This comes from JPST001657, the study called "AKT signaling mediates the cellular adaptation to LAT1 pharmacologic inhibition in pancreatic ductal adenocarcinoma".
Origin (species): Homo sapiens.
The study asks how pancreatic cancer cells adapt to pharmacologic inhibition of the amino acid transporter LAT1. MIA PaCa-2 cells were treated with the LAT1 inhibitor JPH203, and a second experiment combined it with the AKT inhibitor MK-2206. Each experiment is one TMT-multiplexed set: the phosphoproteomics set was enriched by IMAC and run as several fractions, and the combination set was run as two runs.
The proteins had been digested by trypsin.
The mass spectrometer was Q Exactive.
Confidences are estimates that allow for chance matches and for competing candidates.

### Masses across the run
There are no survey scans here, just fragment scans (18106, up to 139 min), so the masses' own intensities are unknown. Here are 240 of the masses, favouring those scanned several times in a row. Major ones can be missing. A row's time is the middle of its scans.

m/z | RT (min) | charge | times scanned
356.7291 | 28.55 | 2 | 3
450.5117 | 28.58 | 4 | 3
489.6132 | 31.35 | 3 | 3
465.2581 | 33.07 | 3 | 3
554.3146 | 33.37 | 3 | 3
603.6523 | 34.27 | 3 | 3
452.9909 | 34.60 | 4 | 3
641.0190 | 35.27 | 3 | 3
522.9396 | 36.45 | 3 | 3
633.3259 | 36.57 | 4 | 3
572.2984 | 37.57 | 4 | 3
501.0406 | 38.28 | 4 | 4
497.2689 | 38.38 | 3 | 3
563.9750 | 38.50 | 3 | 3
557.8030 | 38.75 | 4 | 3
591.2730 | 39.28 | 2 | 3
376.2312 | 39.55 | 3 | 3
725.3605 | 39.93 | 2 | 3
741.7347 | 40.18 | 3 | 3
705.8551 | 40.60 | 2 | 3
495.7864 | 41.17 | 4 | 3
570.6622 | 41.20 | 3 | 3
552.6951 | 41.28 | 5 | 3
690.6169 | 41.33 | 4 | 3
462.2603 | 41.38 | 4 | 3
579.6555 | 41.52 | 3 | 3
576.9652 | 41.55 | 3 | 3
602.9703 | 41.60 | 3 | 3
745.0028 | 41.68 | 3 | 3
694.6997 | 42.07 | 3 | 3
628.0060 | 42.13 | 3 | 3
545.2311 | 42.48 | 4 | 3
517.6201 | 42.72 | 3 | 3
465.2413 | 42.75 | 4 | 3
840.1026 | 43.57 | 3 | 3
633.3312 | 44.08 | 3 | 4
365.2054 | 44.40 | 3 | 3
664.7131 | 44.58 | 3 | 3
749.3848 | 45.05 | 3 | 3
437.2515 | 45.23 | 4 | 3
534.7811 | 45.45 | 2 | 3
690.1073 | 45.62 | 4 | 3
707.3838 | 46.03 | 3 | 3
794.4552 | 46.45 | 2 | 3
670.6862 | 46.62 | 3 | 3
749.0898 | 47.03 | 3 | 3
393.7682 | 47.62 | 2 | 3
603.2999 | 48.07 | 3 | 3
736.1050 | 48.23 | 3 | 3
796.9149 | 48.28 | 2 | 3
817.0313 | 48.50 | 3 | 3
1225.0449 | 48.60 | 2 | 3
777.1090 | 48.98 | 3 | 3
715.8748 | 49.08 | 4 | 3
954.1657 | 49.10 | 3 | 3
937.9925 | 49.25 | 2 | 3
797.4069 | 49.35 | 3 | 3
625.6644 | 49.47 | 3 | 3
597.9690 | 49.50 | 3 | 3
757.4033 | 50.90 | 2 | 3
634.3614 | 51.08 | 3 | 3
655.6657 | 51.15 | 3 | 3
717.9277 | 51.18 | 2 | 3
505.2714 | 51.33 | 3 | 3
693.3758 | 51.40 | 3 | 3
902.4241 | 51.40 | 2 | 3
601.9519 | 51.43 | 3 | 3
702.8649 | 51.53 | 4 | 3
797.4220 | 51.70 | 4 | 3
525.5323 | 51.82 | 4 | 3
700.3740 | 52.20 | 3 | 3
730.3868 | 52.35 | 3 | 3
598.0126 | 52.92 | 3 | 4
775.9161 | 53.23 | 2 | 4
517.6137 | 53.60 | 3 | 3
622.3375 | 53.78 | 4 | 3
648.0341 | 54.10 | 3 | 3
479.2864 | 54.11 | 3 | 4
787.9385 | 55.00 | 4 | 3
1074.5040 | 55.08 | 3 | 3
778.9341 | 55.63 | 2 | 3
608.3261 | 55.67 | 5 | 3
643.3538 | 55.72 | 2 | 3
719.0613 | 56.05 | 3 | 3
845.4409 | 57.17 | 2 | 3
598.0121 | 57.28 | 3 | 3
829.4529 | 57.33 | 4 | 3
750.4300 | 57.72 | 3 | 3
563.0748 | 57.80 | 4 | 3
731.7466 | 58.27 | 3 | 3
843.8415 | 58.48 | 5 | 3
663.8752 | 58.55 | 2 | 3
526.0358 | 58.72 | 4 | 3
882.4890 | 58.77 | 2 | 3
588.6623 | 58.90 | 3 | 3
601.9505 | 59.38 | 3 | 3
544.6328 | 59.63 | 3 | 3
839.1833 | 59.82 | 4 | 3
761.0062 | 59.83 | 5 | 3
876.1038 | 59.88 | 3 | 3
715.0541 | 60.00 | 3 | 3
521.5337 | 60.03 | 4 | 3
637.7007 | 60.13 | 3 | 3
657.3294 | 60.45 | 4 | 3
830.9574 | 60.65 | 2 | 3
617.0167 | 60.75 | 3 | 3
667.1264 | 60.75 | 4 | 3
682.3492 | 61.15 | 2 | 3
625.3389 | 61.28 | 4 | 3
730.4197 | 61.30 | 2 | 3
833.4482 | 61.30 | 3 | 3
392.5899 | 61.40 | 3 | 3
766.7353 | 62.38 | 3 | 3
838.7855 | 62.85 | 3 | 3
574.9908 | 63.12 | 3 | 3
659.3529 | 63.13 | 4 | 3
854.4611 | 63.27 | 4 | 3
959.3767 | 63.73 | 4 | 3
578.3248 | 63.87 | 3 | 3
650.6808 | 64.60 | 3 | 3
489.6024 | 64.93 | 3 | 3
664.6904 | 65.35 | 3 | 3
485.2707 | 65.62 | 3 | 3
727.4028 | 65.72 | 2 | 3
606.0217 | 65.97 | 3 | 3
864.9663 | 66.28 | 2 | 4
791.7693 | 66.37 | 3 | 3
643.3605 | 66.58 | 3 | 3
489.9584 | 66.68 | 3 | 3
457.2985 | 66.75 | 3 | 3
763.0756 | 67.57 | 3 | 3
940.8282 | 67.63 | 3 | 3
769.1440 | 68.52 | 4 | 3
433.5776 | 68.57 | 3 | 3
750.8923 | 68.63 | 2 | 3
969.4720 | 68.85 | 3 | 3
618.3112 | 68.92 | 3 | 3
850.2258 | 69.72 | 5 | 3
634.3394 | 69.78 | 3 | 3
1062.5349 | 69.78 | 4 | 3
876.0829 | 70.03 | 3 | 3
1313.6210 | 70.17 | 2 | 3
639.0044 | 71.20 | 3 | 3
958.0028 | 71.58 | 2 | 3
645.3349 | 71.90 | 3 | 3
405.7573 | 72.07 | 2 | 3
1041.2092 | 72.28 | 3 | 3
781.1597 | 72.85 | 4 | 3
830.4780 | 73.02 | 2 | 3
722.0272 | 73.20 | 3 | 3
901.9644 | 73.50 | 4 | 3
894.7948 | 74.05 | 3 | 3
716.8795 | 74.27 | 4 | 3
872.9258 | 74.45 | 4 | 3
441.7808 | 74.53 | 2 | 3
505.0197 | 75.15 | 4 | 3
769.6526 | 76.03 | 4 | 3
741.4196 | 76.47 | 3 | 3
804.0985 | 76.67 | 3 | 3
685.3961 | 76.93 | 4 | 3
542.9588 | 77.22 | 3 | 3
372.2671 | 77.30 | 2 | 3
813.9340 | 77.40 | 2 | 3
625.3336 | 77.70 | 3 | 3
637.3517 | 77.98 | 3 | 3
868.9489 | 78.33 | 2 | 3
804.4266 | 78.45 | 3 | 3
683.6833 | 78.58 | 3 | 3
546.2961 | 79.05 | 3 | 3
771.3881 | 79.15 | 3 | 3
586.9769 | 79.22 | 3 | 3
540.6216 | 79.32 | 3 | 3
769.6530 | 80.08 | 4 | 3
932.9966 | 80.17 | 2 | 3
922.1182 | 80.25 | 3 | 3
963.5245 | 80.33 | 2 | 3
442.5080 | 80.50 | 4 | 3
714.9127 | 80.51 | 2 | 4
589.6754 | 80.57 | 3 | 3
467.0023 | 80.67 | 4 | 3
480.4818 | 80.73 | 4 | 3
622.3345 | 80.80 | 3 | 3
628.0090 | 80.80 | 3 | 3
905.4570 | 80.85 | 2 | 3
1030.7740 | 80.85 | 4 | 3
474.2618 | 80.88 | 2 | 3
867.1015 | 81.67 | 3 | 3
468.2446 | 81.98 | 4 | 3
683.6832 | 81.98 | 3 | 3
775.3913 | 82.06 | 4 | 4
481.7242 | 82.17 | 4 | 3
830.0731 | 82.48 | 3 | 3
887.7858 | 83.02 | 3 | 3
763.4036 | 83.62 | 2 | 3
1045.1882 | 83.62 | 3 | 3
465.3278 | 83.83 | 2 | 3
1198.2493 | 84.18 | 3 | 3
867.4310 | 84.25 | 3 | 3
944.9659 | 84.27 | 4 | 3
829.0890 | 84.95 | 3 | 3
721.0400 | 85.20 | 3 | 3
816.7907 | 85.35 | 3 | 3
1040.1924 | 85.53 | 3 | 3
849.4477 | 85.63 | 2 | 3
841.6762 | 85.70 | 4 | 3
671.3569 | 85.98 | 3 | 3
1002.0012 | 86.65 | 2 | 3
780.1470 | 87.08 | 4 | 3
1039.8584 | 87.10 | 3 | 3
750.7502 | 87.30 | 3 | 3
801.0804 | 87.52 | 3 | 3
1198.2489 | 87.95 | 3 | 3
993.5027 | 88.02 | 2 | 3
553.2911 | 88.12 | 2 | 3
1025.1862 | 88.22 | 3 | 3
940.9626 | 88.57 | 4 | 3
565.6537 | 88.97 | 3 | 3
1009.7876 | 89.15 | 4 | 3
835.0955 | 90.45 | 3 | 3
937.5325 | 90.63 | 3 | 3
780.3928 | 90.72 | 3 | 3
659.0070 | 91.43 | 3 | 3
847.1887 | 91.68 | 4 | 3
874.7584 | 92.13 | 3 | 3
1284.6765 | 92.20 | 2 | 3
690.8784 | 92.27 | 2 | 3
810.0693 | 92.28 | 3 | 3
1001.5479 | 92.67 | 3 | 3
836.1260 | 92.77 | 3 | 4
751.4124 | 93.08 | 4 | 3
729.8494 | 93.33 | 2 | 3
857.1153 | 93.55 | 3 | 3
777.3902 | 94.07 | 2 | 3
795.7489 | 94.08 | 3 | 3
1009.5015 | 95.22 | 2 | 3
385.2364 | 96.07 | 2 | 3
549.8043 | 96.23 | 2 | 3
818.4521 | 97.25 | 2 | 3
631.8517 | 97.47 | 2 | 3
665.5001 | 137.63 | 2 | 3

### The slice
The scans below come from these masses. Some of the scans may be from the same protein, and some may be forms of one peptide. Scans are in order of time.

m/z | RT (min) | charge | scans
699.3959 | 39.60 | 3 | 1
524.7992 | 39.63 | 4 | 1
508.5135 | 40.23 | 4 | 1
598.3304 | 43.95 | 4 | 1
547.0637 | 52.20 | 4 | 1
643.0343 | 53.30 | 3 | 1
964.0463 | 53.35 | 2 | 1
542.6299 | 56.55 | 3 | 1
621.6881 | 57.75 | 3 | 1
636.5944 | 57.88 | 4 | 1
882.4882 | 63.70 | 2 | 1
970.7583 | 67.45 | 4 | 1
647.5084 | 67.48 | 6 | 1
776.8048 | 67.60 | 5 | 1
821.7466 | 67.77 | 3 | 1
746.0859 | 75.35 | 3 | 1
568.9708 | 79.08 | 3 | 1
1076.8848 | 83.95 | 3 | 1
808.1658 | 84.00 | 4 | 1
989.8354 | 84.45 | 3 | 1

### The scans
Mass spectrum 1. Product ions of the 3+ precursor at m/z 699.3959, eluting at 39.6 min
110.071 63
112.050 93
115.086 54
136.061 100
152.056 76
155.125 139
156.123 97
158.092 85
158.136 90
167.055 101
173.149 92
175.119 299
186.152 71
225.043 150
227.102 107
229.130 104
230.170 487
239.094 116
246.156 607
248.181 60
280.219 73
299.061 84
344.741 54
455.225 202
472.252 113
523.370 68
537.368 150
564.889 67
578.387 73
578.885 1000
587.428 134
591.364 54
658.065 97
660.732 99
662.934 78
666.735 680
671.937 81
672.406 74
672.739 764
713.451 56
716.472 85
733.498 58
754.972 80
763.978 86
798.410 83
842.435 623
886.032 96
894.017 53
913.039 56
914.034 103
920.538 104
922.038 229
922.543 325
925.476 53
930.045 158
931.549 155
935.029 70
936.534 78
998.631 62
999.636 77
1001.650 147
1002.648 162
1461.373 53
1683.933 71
Potential peptides:
1. (+229.16)-K(+229.16)EK(+229.16)T(+79.97)PATTPEAR | secure
From: THO complex subunit 2 (THOC2, Q8NI27)
Peak identities: 578.885 is b4-H3PO4²⁺; 666.735 is precursor-H3PO4³⁺; 842.435 is y8; 246.156 is y2; 230.170 is tag ion; 175.119 is y1; 455.225 is y4-NH3; 537.368 is b3²⁺; 587.428 is b1; 472.252 is y4; 227.102 is internal PE; 229.130 is y2-NH3; 763.978 is b8-H3PO4²⁺; 716.472 is b2; 158.092 is y1-NH3; 662.934 is b6-H3PO4²⁺; 713.451 is b7-H3PO4²⁺; 925.476 is y9-H3PO4

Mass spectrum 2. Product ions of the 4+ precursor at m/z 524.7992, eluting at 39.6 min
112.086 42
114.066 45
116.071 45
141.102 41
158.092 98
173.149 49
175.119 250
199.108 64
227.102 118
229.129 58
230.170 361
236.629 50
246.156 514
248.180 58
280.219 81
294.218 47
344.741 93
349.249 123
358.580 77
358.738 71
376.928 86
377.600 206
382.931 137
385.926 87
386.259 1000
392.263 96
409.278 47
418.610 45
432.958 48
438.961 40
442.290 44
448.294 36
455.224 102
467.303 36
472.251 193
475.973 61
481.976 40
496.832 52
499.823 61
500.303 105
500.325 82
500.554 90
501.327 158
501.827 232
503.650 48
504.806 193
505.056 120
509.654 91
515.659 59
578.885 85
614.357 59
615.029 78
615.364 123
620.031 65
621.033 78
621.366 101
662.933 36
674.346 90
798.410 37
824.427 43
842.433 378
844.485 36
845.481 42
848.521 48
Same neutral mass as scan 1, in a different charge state and at about the same time. Shared peaks include that scan's y1, y2, y4 and y8.
Potential peptides:
1. (+229.16)-K(+229.16)EK(+229.16)T(+79.97)PATTPEAR | secure
From: THO complex subunit 2 (THOC2, Q8NI27)
Peak identities: 246.156 is y2; 842.433 is y8; 230.170 is tag ion; 175.119 is y1; 472.251 is y4; 500.303 is precursor-H3PO4⁴⁺; 455.224 is y4-NH3; 158.092 is y1-NH3; 500.554 is precursor-H3PO4⁴⁺ iso1; 674.346 is y6; 578.885 is b4-H3PO4²⁺; 358.580 is b3³⁺; 358.738 is b2²⁺; 229.129 is y2-NH3; 236.629 is y4²⁺; 294.218 is b1²⁺; 824.427 is y8-H2O; 112.086 is imm. R-NH3; 662.933 is b6-H3PO4²⁺

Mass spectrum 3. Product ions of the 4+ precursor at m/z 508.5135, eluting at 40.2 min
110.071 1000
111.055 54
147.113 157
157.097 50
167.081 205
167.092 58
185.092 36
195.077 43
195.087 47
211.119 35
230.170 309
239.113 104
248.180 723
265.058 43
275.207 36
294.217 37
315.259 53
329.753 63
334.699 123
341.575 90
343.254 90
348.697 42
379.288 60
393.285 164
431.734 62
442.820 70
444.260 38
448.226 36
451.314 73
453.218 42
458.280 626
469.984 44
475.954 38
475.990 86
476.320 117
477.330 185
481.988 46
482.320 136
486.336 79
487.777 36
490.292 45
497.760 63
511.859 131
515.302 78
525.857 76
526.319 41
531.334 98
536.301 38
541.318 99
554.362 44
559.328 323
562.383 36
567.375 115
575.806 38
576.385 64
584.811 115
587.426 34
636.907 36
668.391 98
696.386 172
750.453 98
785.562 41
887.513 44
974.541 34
Potential peptides:
1. (+229.16)-IDTHPS(+79.97)PSHSSTVK(+229.16) | secure
From: THO complex subunit 2 (THOC2, Q8NI27)
Peak identities: 110.071 is imm. H; 458.280 is b2; 559.328 is b3; 230.170 is tag ion; 696.386 is b4; 541.318 is b3-H2O; 750.453 is y5; 668.391 is a4; 531.334 is a3; 343.254 is b1; 576.385 is y3; 431.734 is b6-H3PO4²⁺; 315.259 is a1; 887.513 is y6; 348.697 is b4²⁺; 536.301 is y8²⁺; 444.260 is y6²⁺; 487.777 is y7²⁺; 974.541 is y7

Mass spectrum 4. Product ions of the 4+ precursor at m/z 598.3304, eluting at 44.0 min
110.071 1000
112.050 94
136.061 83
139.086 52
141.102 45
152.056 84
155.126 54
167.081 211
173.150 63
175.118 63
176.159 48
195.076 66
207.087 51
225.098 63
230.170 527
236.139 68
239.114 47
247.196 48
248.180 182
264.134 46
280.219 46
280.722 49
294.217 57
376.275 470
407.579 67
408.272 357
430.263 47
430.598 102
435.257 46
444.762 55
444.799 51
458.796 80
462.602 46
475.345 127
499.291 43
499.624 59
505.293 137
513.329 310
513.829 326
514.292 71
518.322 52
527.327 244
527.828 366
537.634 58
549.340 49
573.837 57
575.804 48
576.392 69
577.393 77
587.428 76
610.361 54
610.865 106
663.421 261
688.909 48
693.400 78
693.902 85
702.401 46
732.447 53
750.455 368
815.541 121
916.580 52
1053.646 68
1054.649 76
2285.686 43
Potential peptides:
1. (+229.16)-K(+229.16)IDTHPS(+79.97)PSHSSTVK(+229.16) selected as M+2 | probable
From: THO complex subunit 2 (THOC2, Q8NI27)
Peak identities: 110.071 is imm. H; 230.170 is tag ion; 376.275 is y1; 750.455 is y5; 527.828 is b5²⁺ iso1; 408.272 is b3²⁺; 663.421 is y4; 527.327 is b5²⁺; 475.345 is y2; 815.541 is b3; 610.865 is b7-H3PO4²⁺ iso1; 458.796 is b4²⁺; 577.393 is y3 iso1; 1054.649 is b5 iso1; 587.428 is b1; 576.392 is y3; 1053.646 is b5; 225.098 is internal SH; 294.217 is b1²⁺; 610.361 is b7-H3PO4²⁺; 732.447 is y5-H2O; 518.322 is b5-H2O²⁺; 916.580 is b4; 207.087 is internal SH-H2O; 239.114 is internal TH; 702.401 is b9-H3PO4²⁺; 435.257 is y6-H2O²⁺

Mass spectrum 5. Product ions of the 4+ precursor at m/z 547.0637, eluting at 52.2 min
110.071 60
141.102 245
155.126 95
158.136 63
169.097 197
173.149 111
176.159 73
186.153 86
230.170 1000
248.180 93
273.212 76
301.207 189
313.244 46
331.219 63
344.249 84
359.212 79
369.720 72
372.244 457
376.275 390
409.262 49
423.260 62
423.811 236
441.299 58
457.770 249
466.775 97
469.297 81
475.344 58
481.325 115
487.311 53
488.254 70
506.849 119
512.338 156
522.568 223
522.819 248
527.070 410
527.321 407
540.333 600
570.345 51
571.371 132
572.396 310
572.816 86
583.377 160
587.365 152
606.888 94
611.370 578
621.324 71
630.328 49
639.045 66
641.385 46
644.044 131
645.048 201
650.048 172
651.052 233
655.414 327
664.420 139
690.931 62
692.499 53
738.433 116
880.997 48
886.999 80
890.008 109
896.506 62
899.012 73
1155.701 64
Potential peptides:
1. (+229.16)-EEK(+229.16)S(+79.97)PDDLK(+229.16)K(+229.16) | secure
From: M-phase phosphoprotein 8 (MPHOSPH8, Q99549)
Peak identities: 230.170 is tag ion; 376.275 is y1; 457.770 is b4-H3PO4²⁺; 522.819 is precursor-H3PO4⁴⁺ iso1; 423.811 is y3²⁺; 522.568 is precursor-H3PO4⁴⁺; 587.365 is y6²⁺; 481.325 is y4²⁺; 359.212 is b1; 621.324 is b7-H3PO4²⁺; 488.254 is b2; 331.219 is a1; 423.260 is b3²⁺

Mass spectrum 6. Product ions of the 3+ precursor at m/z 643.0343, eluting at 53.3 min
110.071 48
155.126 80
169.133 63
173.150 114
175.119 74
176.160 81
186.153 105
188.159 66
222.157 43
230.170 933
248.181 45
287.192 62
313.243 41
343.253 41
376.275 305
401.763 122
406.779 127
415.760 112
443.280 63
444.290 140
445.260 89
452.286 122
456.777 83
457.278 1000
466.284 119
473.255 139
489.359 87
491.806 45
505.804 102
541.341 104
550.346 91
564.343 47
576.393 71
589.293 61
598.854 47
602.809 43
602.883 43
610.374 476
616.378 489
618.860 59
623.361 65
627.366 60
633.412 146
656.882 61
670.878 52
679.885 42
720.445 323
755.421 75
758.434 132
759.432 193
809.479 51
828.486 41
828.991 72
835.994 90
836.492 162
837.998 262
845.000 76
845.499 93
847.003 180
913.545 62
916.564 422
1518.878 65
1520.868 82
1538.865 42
Potential peptides:
1. (+229.16)-GGEK(+229.16)T(+79.97)PVSGSLK(+229.16) | secure
From: THO complex subunit 2 (THOC2, Q8NI27)
Peak identities: 457.278 is b5-H3PO4²⁺; 230.170 is tag ion; 610.374 is precursor-H3PO4³⁺; 916.564 is y7; 720.445 is y5; 376.275 is y1; 633.412 is y4; 473.255 is b3; 415.760 is b4²⁺; 505.804 is b6-H3PO4²⁺; 445.260 is a3; 489.359 is y2; 576.393 is y3; 287.192 is b1; 913.545 is b5-H3PO4; 627.366 is b9-H3PO4²⁺; 670.878 is b10-H3PO4²⁺; 598.854 is b8-H3PO4²⁺

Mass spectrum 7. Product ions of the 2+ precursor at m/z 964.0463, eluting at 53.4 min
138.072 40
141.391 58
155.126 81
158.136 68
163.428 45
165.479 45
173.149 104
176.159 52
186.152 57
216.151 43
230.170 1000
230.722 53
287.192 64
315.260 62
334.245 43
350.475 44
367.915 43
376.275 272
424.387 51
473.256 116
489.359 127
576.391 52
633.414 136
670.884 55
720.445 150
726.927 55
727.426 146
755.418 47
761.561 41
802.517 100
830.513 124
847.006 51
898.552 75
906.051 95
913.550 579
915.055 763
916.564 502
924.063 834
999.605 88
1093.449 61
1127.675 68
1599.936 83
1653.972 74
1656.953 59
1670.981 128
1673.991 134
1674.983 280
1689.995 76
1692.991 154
The same neutral mass as scan 6, in a different charge state and at about the same time. Recurring here: scan 6's b1, b3, y1, y2, y3, y4, y5 and y7.
Potential peptides:
1. (+229.16)-GGEK(+229.16)T(+79.97)PVSGSLK(+229.16) | secure
From: THO complex subunit 2 (THOC2, Q8NI27)
Peak identities: 230.170 is tag ion; 915.055 is precursor-H3PO4²⁺; 913.550 is b5-H3PO4; 916.564 is y7; 376.275 is y1; 720.445 is y5; 727.426 is b11-H3PO4²⁺; 633.414 is y4; 489.359 is y2; 830.513 is b4; 473.256 is b3; 802.517 is a4; 999.605 is y8-H3PO4; 898.552 is y7-H2O; 287.192 is b1; 670.884 is b10-H3PO4²⁺; 576.391 is y3

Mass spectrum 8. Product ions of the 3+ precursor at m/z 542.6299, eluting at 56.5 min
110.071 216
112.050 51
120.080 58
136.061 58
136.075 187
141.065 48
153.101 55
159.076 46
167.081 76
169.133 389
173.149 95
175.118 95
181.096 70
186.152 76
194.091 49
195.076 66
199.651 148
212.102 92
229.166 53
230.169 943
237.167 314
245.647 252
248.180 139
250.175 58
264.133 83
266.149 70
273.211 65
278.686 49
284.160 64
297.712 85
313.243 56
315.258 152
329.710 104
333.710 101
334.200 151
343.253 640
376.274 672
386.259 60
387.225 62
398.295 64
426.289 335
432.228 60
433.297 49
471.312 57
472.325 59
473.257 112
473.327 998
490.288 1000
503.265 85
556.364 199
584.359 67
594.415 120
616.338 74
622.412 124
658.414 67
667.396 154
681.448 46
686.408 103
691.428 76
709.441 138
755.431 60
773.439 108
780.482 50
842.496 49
Potential peptides:
1. (+229.16)-LM(+15.99)PVSAQT(+79.97)PK(+229.16) | secure
From: M-phase phosphoprotein 8 (MPHOSPH8, Q99549)
Peak identities: 490.288 is b2; 473.327 is y2; 230.169 is tag ion; 376.274 is y1; 343.253 is b1; 426.289 is b2-CH4SO; 237.167 is y2²⁺; 556.364 is y3-H3PO4; 315.258 is a1; 709.441 is b5-CH4SO; 622.412 is b4-CH4SO; 773.439 is b5; 686.408 is b4; 266.149 is internal PVS-H2O; 658.414 is a4; 284.160 is internal PVS; 755.431 is b5-H2O; 780.482 is b6-CH4SO; 278.686 is y3-H3PO4²⁺; 842.496 is y6-H3PO4; 141.065 is internal SA-H2O; 159.076 is internal SA

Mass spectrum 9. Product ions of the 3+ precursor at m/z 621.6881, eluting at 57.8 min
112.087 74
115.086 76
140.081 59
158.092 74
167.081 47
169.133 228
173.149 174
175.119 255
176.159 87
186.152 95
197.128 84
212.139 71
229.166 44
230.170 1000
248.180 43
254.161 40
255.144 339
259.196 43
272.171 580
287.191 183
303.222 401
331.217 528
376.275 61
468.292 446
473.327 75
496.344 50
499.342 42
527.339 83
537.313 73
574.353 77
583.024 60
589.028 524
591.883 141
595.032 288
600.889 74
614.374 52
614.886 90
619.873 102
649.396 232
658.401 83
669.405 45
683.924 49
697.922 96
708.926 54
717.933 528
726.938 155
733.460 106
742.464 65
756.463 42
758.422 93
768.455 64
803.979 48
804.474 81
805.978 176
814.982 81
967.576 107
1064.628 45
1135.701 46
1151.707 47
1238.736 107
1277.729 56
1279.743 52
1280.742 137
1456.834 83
Potential peptides:
1. (+229.16)-TPVSGSLK(+229.16)S(+79.97)PVPR | secure
From: THO complex subunit 2 (THOC2, Q8NI27)
Peak identities: 230.170 is tag ion; 272.171 is y2; 717.933 is y12-H3PO4²⁺; 331.217 is b1; 589.028 is precursor-H3PO4³⁺; 468.292 is y4; 303.222 is a1; 255.144 is y2-NH3; 175.119 is y1; 649.396 is b9-H3PO4²⁺; 169.133 is internal PV-CO; 1238.736 is y10-H3PO4; 619.873 is y10-H3PO4²⁺; 697.922 is b10-H3PO4²⁺; 758.422 is b6; 614.886 is b8²⁺; 197.128 is internal PV; 527.339 is b3; 112.087 is imm. R-NH3; 158.092 is y1-NH3; 537.313 is y5-H3PO4; 614.374 is b4; 1151.707 is y9-H3PO4; 669.405 is y11-H3PO4²⁺; 499.342 is a3; 254.161 is y2-H2O

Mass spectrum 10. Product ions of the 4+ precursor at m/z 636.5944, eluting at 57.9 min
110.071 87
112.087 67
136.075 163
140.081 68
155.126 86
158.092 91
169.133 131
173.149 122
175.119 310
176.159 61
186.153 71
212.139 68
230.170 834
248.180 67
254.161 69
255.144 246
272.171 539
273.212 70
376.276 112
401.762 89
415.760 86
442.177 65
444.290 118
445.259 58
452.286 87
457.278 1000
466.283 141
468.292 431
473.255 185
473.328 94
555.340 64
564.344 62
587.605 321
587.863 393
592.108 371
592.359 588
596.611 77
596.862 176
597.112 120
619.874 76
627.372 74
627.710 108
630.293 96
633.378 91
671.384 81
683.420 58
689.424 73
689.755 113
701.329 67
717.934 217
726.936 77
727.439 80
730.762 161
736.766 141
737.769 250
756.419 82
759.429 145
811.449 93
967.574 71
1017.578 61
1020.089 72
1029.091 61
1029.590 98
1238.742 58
Compared with scan 9, this peptide measures about 680.31 Da heavier. The peaks in common include that scan's y1, y2 and y4.
Potential peptides:
1. (+229.16)-GGEK(+229.16)T(+79.97)PVSGSLK(+229.16)S(+79.97)PVPR | favoured
2. (+229.16)-GGEK(+229.16)T(+79.97)PVSGS(+79.97)LK(+229.16)SPVPR | outside chance
3. (+229.16)-GGEK(+229.16)T(+79.97)PVS(+79.97)GSLK(+229.16)SPVPR | outside chance
From: THO complex subunit 2 (THOC2, Q8NI27)
Peak identities (top candidate): 457.278 is b5-H3PO4²⁺; 230.170 is tag ion; 272.171 is y2; 468.292 is y4; 175.119 is y1; 255.144 is y2-NH3; 717.934 is y12-H3PO4²⁺; 473.255 is b3; 158.092 is y1-NH3; 415.760 is b4²⁺; 619.874 is y10-H3PO4²⁺; 254.161 is y2-H2O; 112.087 is imm. R-NH3; 555.340 is b7-H3PO4²⁺; 1238.742 is y10-H3PO4; 445.259 is a3

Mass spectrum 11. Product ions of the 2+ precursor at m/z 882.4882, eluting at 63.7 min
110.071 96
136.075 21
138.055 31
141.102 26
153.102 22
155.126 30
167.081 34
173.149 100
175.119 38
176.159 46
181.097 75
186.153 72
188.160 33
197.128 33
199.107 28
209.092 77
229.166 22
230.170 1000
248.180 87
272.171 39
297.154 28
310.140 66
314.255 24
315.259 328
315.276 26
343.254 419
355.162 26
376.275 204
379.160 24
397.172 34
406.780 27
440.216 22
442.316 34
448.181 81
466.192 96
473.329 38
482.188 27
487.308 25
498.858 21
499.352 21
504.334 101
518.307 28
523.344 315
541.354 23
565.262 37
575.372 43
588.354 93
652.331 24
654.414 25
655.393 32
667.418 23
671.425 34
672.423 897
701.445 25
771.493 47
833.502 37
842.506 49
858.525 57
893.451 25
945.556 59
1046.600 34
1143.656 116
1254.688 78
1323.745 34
Potential peptides:
1. (+229.16)-LPT(+79.97)PTSSVPAQK(+229.16) | secure
From: WW domain-containing adapter protein with coiled-coil (WAC, Q9BTA9)
Peak identities: 230.170 is tag ion; 672.423 is y4; 343.254 is b1; 315.259 is a1; 523.344 is b3-H3PO4; 376.275 is y1; 1143.656 is y9; 504.334 is y2; 181.097 is internal PT-H2O; 945.556 is y7; 858.525 is y6; 771.493 is y5; 575.372 is y3; 833.502 is precursor-H3PO4²⁺; 1046.600 is y8; 1323.745 is y11-H3PO4; 197.128 is internal VP; 655.393 is y4-NH3; 297.154 is internal PAQ; 199.107 is internal PT; 487.308 is y2-NH3; 654.414 is y4-H2O

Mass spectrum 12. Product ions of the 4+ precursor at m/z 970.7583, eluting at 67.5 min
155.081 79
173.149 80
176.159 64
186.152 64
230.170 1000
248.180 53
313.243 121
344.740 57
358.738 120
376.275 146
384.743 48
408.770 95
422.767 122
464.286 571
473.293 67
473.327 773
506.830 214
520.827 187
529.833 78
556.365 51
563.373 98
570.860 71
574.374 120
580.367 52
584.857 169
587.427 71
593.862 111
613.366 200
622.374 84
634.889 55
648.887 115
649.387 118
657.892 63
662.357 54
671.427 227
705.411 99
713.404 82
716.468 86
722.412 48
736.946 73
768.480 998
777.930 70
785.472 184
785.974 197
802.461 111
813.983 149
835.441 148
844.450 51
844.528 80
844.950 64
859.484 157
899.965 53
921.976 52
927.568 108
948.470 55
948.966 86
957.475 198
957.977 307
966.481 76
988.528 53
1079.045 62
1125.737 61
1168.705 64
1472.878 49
Potential peptides:
1. (+229.16)-K(+229.16)EQT(+79.97)LQGAEEDEDLEGPPSYK(+229.16)PPTPK(+229.16) | secure
From: Nectin-2 (NECTIN2, Q92692)
Peak identities: 230.170 is tag ion; 768.480 is y5; 473.327 is y2; 464.286 is b4-H3PO4²⁺; 957.977 is b13-H3PO4²⁺ iso1; 671.427 is y4; 613.366 is b7-H3PO4²⁺; 957.475 is b13-H3PO4²⁺; 785.974 is y10²⁺ iso1; 520.827 is b5-H3PO4²⁺; 785.472 is y10²⁺; 584.857 is b6-H3PO4²⁺; 813.983 is y11²⁺; 835.441 is b11-H3PO4²⁺; 376.275 is y1; 422.767 is b3²⁺; 358.738 is b2²⁺; 574.374 is y3; 649.387 is b8-H3PO4²⁺ iso1; 648.887 is b8-H3PO4²⁺; 802.461 is internal PPSYK(+229.16); 927.568 is b4-H3PO4; 705.411 is internal PSYK(+229.16); 563.373 is y6²⁺; 716.468 is b2; 713.404 is b9-H3PO4²⁺; 844.528 is b3; 155.081 is internal GP; 736.946 is y9²⁺; 587.427 is b1; 777.930 is b10-H3PO4²⁺; 1168.705 is b6-H3PO4; 1125.737 is y6; 662.357 is b7²⁺; 899.965 is b12-H3PO4²⁺; 556.365 is y3-H2O; 1472.878 is y9; 384.743 is y5²⁺

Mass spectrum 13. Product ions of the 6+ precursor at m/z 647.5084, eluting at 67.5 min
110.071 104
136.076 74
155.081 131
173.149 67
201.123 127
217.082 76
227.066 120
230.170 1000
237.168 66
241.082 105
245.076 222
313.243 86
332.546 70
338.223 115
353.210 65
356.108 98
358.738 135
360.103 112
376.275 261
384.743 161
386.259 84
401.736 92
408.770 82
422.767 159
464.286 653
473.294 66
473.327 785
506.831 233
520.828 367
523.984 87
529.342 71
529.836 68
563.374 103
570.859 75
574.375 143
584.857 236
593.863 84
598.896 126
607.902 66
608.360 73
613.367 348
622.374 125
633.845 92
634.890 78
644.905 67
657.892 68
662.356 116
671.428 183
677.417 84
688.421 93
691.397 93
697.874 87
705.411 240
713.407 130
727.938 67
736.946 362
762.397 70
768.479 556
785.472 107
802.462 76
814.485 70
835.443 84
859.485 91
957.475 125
The same neutral mass as scan 12, at another charge and at about the same time. Shared peaks include scan 12's y2, y3, y4, y5, y5²⁺, y6²⁺, y9²⁺ and y10²⁺.
Potential peptides:
1. (+229.16)-K(+229.16)EQT(+79.97)LQGAEEDEDLEGPPSYK(+229.16)PPTPK(+229.16) | secure
From: Nectin-2 (NECTIN2, Q92692)
Peak identities: 230.170 is tag ion; 473.327 is y2; 464.286 is b4-H3PO4²⁺; 768.479 is y5; 520.828 is b5-H3PO4²⁺; 736.946 is y9²⁺; 613.367 is b7-H3PO4²⁺; 376.275 is y1; 705.411 is internal PSYK(+229.16); 584.857 is b6-H3PO4²⁺; 245.076 is internal ED; 671.428 is y4; 384.743 is y5²⁺; 422.767 is b3²⁺; 574.375 is y3; 358.738 is b2²⁺; 155.081 is internal GP; 713.407 is b9-H3PO4²⁺; 957.475 is b13-H3PO4²⁺; 227.066 is internal ED-H2O; 662.356 is b7²⁺; 360.103 is internal DED; 785.472 is y10²⁺; 563.374 is y6²⁺; 688.421 is y8²⁺; 633.845 is b6²⁺; 697.874 is b8²⁺; 523.984 is y10³⁺; 835.443 is b11-H3PO4²⁺; 802.462 is internal PPSYK(+229.16); 217.082 is internal ED-CO; 136.076 is imm. Y; 608.360 is internal SYK(+229.16); 762.397 is b9²⁺; 727.938 is y9-H2O²⁺; 644.905 is y7²⁺; 237.168 is y2²⁺

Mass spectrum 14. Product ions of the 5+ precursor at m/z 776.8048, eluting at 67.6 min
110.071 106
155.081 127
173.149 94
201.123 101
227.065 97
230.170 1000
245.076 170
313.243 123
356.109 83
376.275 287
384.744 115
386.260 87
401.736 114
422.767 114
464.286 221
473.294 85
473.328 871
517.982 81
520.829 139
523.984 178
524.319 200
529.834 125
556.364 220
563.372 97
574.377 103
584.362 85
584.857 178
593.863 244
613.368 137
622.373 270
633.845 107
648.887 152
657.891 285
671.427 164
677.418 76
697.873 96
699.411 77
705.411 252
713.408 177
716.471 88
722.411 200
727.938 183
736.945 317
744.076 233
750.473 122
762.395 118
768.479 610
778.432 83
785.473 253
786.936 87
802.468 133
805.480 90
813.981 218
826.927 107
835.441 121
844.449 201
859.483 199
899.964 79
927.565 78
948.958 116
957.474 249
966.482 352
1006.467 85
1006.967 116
The same neutral mass as scan 12, in a different charge state and at about the same time. Recurring here: scan 12's y3, y4, y5, y5²⁺, y6²⁺, y9²⁺, y10²⁺ and y11²⁺.
Potential peptides:
1. (+229.16)-K(+229.16)EQT(+79.97)LQGAEEDEDLEGPPSYK(+229.16)PPTPK(+229.16) | secure
From: Nectin-2 (NECTIN2, Q92692)
Peak identities: 230.170 is tag ion; 473.328 is y2; 768.479 is y5; 736.945 is y9²⁺; 376.275 is y1; 785.473 is y10²⁺; 705.411 is internal PSYK(+229.16); 957.474 is b13-H3PO4²⁺; 464.286 is b4-H3PO4²⁺; 556.364 is y3-H2O; 813.981 is y11²⁺; 524.319 is y10³⁺ iso1; 727.938 is y9-H2O²⁺; 523.984 is y10³⁺; 584.857 is b6-H3PO4²⁺; 713.408 is b9-H3PO4²⁺; 245.076 is internal ED; 671.427 is y4; 648.887 is b8-H3PO4²⁺; 520.829 is b5-H3PO4²⁺; 613.368 is b7-H3PO4²⁺; 802.468 is internal PPSYK(+229.16); 155.081 is internal GP; 750.473 is y5-H2O; 835.441 is b11-H3PO4²⁺; 762.395 is b9²⁺; 1006.967 is b13²⁺ iso1; 948.958 is b12²⁺; 384.744 is y5²⁺; 422.767 is b3²⁺; 633.845 is b6²⁺; 574.377 is y3; 563.372 is y6²⁺; 227.065 is internal ED-H2O; 697.873 is b8²⁺; 716.471 is b2; 1006.467 is b13²⁺; 899.964 is b12-H3PO4²⁺; 927.565 is b4-H3PO4

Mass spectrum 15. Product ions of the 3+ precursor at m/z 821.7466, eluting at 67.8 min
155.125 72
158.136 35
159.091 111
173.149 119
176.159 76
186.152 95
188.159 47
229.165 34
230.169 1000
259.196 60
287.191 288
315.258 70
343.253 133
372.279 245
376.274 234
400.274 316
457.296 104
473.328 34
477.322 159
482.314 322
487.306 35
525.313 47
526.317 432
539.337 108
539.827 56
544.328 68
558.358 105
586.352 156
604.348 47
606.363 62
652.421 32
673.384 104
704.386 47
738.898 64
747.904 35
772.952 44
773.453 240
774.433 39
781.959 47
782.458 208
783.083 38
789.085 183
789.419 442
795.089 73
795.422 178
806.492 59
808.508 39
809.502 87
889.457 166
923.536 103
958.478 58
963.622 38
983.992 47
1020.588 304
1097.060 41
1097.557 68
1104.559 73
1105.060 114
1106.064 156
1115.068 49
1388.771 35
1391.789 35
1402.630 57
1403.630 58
Potential peptides:
1. (+229.16)-GLWSTDS(+79.97)AEEDK(+229.16)ETK(+229.16) | secure
From: M-phase phosphoprotein 8 (MPHOSPH8, Q99549)
Peak identities: 230.169 is tag ion; 789.419 is precursor-H3PO4³⁺ iso1; 482.314 is y4²⁺; 400.274 is b2; 287.191 is b1; 372.279 is a2; 376.274 is y1; 789.085 is precursor-H3PO4³⁺; 889.457 is b6; 477.322 is y2; 586.352 is b3; 159.091 is imm. W; 558.358 is a3; 673.384 is b4; 738.898 is y9-H3PO4²⁺; 606.363 is y3; 259.196 is a1; 958.478 is b7-H3PO4; 1403.630 is b11-H3PO4 iso1; 1402.630 is b11-H3PO4; 539.827 is y5²⁺; 604.348 is y6²⁺; 704.386 is y8²⁺; 774.433 is b5; 963.622 is y4

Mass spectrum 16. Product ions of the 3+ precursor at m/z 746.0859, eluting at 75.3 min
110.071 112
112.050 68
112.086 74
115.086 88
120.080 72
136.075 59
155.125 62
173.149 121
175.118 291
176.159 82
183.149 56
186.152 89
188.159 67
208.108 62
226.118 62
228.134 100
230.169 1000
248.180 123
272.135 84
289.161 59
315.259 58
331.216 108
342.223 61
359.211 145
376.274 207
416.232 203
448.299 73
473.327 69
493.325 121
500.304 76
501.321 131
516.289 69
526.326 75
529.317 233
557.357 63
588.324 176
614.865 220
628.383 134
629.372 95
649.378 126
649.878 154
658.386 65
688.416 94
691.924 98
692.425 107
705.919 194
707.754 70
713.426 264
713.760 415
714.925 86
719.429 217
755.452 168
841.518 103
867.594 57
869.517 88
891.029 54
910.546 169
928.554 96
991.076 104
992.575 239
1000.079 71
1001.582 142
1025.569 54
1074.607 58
Potential peptides:
1. (+229.16)-EGIVK(+229.16)QDS(+79.97)LVINLNR | secure
From: FACT complex subunit SPT16 (SUPT16H, Q9Y5B9)
Peak identities: 230.169 is tag ion; 713.760 is precursor-H3PO4³⁺ iso1; 175.118 is y1; 713.426 is precursor-H3PO4³⁺; 529.317 is b3; 614.865 is b7²⁺; 416.232 is b2; 705.919 is b9-H3PO4²⁺; 910.546 is y8-H3PO4; 755.452 is b10-H3PO4²⁺; 649.878 is b8-H3PO4²⁺ iso1; 359.211 is b1; 628.383 is b4; 501.321 is a3; 649.378 is b8-H3PO4²⁺; 493.325 is b5²⁺; 331.216 is a1; 841.518 is y7; 629.372 is y5; 272.135 is y2-NH3; 112.086 is imm. R-NH3; 516.289 is y4; 557.357 is b6²⁺; 289.161 is y2; 1025.569 is y9-H3PO4

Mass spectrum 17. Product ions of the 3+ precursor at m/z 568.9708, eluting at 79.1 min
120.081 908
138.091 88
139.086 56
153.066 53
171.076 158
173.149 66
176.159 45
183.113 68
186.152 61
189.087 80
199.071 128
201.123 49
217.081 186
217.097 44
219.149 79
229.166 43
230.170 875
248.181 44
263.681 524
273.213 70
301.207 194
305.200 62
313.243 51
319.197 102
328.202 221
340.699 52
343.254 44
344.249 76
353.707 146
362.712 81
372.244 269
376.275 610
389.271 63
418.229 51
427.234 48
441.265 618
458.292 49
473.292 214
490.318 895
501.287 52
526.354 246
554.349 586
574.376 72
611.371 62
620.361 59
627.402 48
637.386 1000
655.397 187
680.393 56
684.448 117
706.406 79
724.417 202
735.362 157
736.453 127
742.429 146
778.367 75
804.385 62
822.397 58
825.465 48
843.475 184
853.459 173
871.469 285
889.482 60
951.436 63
Potential peptides:
1. (+229.16)-AAS(+79.97)ITSEVFNK(+229.16) | secure
From: FACT complex subunit SPT16 (SUPT16H, Q9Y5B9)
Peak identities: 637.386 is y3; 120.081 is imm. F; 490.318 is y2; 230.170 is tag ion; 441.265 is b3-H3PO4; 376.275 is y1; 554.349 is b4-H3PO4; 871.469 is b7-H3PO4; 372.244 is b2; 473.292 is y2-NH3; 301.207 is b1; 655.397 is b5-H3PO4; 217.081 is internal SE; 171.076 is internal TS-H2O; 735.362 is b5-H2O; 742.429 is b6-H3PO4; 199.071 is internal SE-H2O; 736.453 is y4; 319.197 is y3²⁺; 189.087 is internal TS; 344.249 is a2; 273.213 is a1; 951.436 is b7-H2O; 620.361 is y3-NH3; 822.397 is b6-H2O

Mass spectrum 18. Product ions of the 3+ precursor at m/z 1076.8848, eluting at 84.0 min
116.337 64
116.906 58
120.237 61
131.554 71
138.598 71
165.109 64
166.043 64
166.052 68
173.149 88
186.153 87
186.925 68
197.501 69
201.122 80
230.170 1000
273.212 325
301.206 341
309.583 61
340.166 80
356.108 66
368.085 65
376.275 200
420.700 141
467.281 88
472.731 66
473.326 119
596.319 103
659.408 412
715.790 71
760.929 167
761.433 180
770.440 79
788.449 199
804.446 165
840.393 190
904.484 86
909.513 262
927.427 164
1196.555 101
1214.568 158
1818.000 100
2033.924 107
Potential peptides:
1. (+229.16)-APS(+79.97)EEDSLSSVPISPYK(+229.16)DEPWK(+229.16) | secure
From: Small ribosomal subunit protein mS40 (MRPS18B, Q9Y676)
Peak identities: 230.170 is tag ion; 659.408 is y3; 301.206 is b1; 273.212 is a1; 909.513 is y11²⁺; 376.275 is y1; 788.449 is y4; 840.393 is b6-H3PO4; 761.433 is y8²⁺ iso1; 760.929 is y8²⁺; 804.446 is y9²⁺; 927.427 is b7-H3PO4; 1214.568 is b10-H3PO4; 596.319 is b4-H3PO4; 467.281 is b3-H3PO4; 201.122 is internal SL; 770.440 is y4-H2O

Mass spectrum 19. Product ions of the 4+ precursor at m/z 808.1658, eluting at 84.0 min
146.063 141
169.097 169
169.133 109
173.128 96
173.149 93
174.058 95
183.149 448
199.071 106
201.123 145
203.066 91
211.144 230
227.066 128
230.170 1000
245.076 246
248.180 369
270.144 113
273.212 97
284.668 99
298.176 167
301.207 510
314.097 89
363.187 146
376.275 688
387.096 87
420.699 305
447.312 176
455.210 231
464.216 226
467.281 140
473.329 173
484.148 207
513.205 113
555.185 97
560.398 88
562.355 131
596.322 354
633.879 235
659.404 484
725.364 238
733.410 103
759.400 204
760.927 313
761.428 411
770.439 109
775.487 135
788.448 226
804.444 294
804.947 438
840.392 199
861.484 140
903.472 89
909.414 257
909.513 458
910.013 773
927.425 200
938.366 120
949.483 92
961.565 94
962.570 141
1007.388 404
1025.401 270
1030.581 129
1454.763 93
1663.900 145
Potential peptides:
1. (+229.16)-APS(+79.97)EEDSLSSVPISPYK(+229.16)DEPWK(+229.16) selected as M+1 | secure
From: Small ribosomal subunit protein mS40 (MRPS18B, Q9Y676)
Peak identities: 230.170 is tag ion; 910.013 is y11²⁺ iso1; 376.275 is y1; 301.207 is b1; 659.404 is y3; 909.513 is y11²⁺; 804.947 is y9²⁺ iso1; 761.428 is y8²⁺ iso1; 1007.388 is b7-H2O; 596.322 is b4-H3PO4; 760.927 is y8²⁺; 804.444 is y9²⁺; 1025.401 is b7; 725.364 is b5-H3PO4; 788.448 is y4; 927.425 is b7-H3PO4; 840.392 is b6-H3PO4; 298.176 is internal PIS; 467.281 is b3-H3PO4; 562.355 is y2; 938.366 is b6; 770.439 is y4-H2O; 733.410 is internal PYK(+229.16)D; 273.212 is a1; 903.472 is y5

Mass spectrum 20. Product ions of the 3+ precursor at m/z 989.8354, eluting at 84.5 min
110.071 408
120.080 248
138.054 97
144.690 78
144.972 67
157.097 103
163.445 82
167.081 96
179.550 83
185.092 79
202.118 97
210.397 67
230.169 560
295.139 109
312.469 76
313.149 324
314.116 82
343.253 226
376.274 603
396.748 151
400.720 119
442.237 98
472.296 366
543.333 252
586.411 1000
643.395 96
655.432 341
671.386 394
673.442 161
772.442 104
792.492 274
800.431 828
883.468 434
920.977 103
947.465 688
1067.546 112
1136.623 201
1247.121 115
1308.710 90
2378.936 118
Potential peptides:
1. (+229.16)-LEAQEM(+15.99)PSQLFTLGASEHS(+79.97)PLK(+229.16) | secure
From: Nectin-2 (NECTIN2, Q92692)
Peak identities: 586.411 is y3; 800.431 is b5; 947.465 is b6; 376.274 is y1; 230.169 is tag ion; 883.468 is b6-CH4SO; 110.071 is imm. H; 671.386 is b4; 472.296 is b2; 655.432 is y4-H3PO4; 313.149 is internal PSQ; 792.492 is y5-H3PO4; 543.333 is b3; 120.080 is imm. F; 343.253 is b1; 1136.623 is y9-H3PO4; 396.748 is y5-H3PO4²⁺; 1067.546 is b8-CH4SO; 295.139 is internal PSQ-H2O; 772.442 is a5; 157.097 is internal PS-CO; 643.395 is a4; 167.081 is internal PS-H2O; 185.092 is internal PS

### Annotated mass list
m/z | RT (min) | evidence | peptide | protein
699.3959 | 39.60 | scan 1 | (+229.16)-K(+229.16)EK(+229.16)T(+79.97)PATTPEAR | THOC2
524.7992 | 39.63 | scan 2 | (+229.16)-K(+229.16)EK(+229.16)T(+79.97)PATTPEAR | THOC2
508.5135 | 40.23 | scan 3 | (+229.16)-IDTHPS(+79.97)PSHSSTVK(+229.16) | THOC2
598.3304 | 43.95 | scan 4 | (+229.16)-K(+229.16)IDTHPS(+79.97)PSHSSTVK(+229.16) selected as M+2 | THOC2
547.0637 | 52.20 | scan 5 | (+229.16)-EEK(+229.16)S(+79.97)PDDLK(+229.16)K(+229.16) | MPHOSPH8
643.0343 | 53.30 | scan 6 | (+229.16)-GGEK(+229.16)T(+79.97)PVSGSLK(+229.16) | THOC2
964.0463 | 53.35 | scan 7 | (+229.16)-GGEK(+229.16)T(+79.97)PVSGSLK(+229.16) | THOC2
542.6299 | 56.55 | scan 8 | (+229.16)-LM(+15.99)PVSAQT(+79.97)PK(+229.16) | MPHOSPH8
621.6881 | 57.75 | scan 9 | (+229.16)-TPVSGSLK(+229.16)S(+79.97)PVPR | THOC2
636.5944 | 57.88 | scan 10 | (+229.16)-GGEK(+229.16)T(+79.97)PVSGSLK(+229.16)S(+79.97)PVPR (site uncertain) | THOC2
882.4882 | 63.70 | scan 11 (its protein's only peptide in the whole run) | (+229.16)-LPT(+79.97)PTSSVPAQK(+229.16) | WAC (rests on one peptide)
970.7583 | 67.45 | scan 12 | (+229.16)-K(+229.16)EQT(+79.97)LQGAEEDEDLEGPPSYK(+229.16)PPTPK(+229.16) | NECTIN2
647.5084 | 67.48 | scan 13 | (+229.16)-K(+229.16)EQT(+79.97)LQGAEEDEDLEGPPSYK(+229.16)PPTPK(+229.16) | NECTIN2
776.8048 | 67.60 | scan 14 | (+229.16)-K(+229.16)EQT(+79.97)LQGAEEDEDLEGPPSYK(+229.16)PPTPK(+229.16) | NECTIN2
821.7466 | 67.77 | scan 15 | (+229.16)-GLWSTDS(+79.97)AEEDK(+229.16)ETK(+229.16) | MPHOSPH8
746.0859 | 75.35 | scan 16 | (+229.16)-EGIVK(+229.16)QDS(+79.97)LVINLNR | SUPT16H
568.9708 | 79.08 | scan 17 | (+229.16)-AAS(+79.97)ITSEVFNK(+229.16) | SUPT16H
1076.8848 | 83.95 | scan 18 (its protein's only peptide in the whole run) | (+229.16)-APS(+79.97)EEDSLSSVPISPYK(+229.16)DEPWK(+229.16) | MRPS18B (rests on one peptide)
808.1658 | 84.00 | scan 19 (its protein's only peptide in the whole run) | (+229.16)-APS(+79.97)EEDSLSSVPISPYK(+229.16)DEPWK(+229.16) selected as M+1 | MRPS18B (rests on one peptide)
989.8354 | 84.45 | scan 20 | (+229.16)-LEAQEM(+15.99)PSQLFTLGASEHS(+79.97)PLK(+229.16) | NECTIN2

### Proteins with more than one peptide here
- Scans 1, 2, 3, 4, 6, 7, 9 and 10: 6 peptides of THO complex subunit 2 (THOC2, Q8NI27). These scans cover residues 1282-1293, 1381-1397 and 1411-1425 of its 1593 residues.
- Scans 5, 8 and 15: 3 peptides of M-phase phosphoprotein 8 (MPHOSPH8, Q99549). These scans cover residues 161-170, 378-387 and 397-411 of its 860 residues.
- Scans 12, 13, 14 and 20: 2 peptides of Nectin-2 (NECTIN2, Q92692). These scans cover residues 387-412 and 415-436 of its 538 residues.
- Scans 16 and 17: 2 peptides of FACT complex subunit SPT16 (SUPT16H, Q9Y5B9). These scans cover residues 186-196 and 643-657 of its 1047 residues.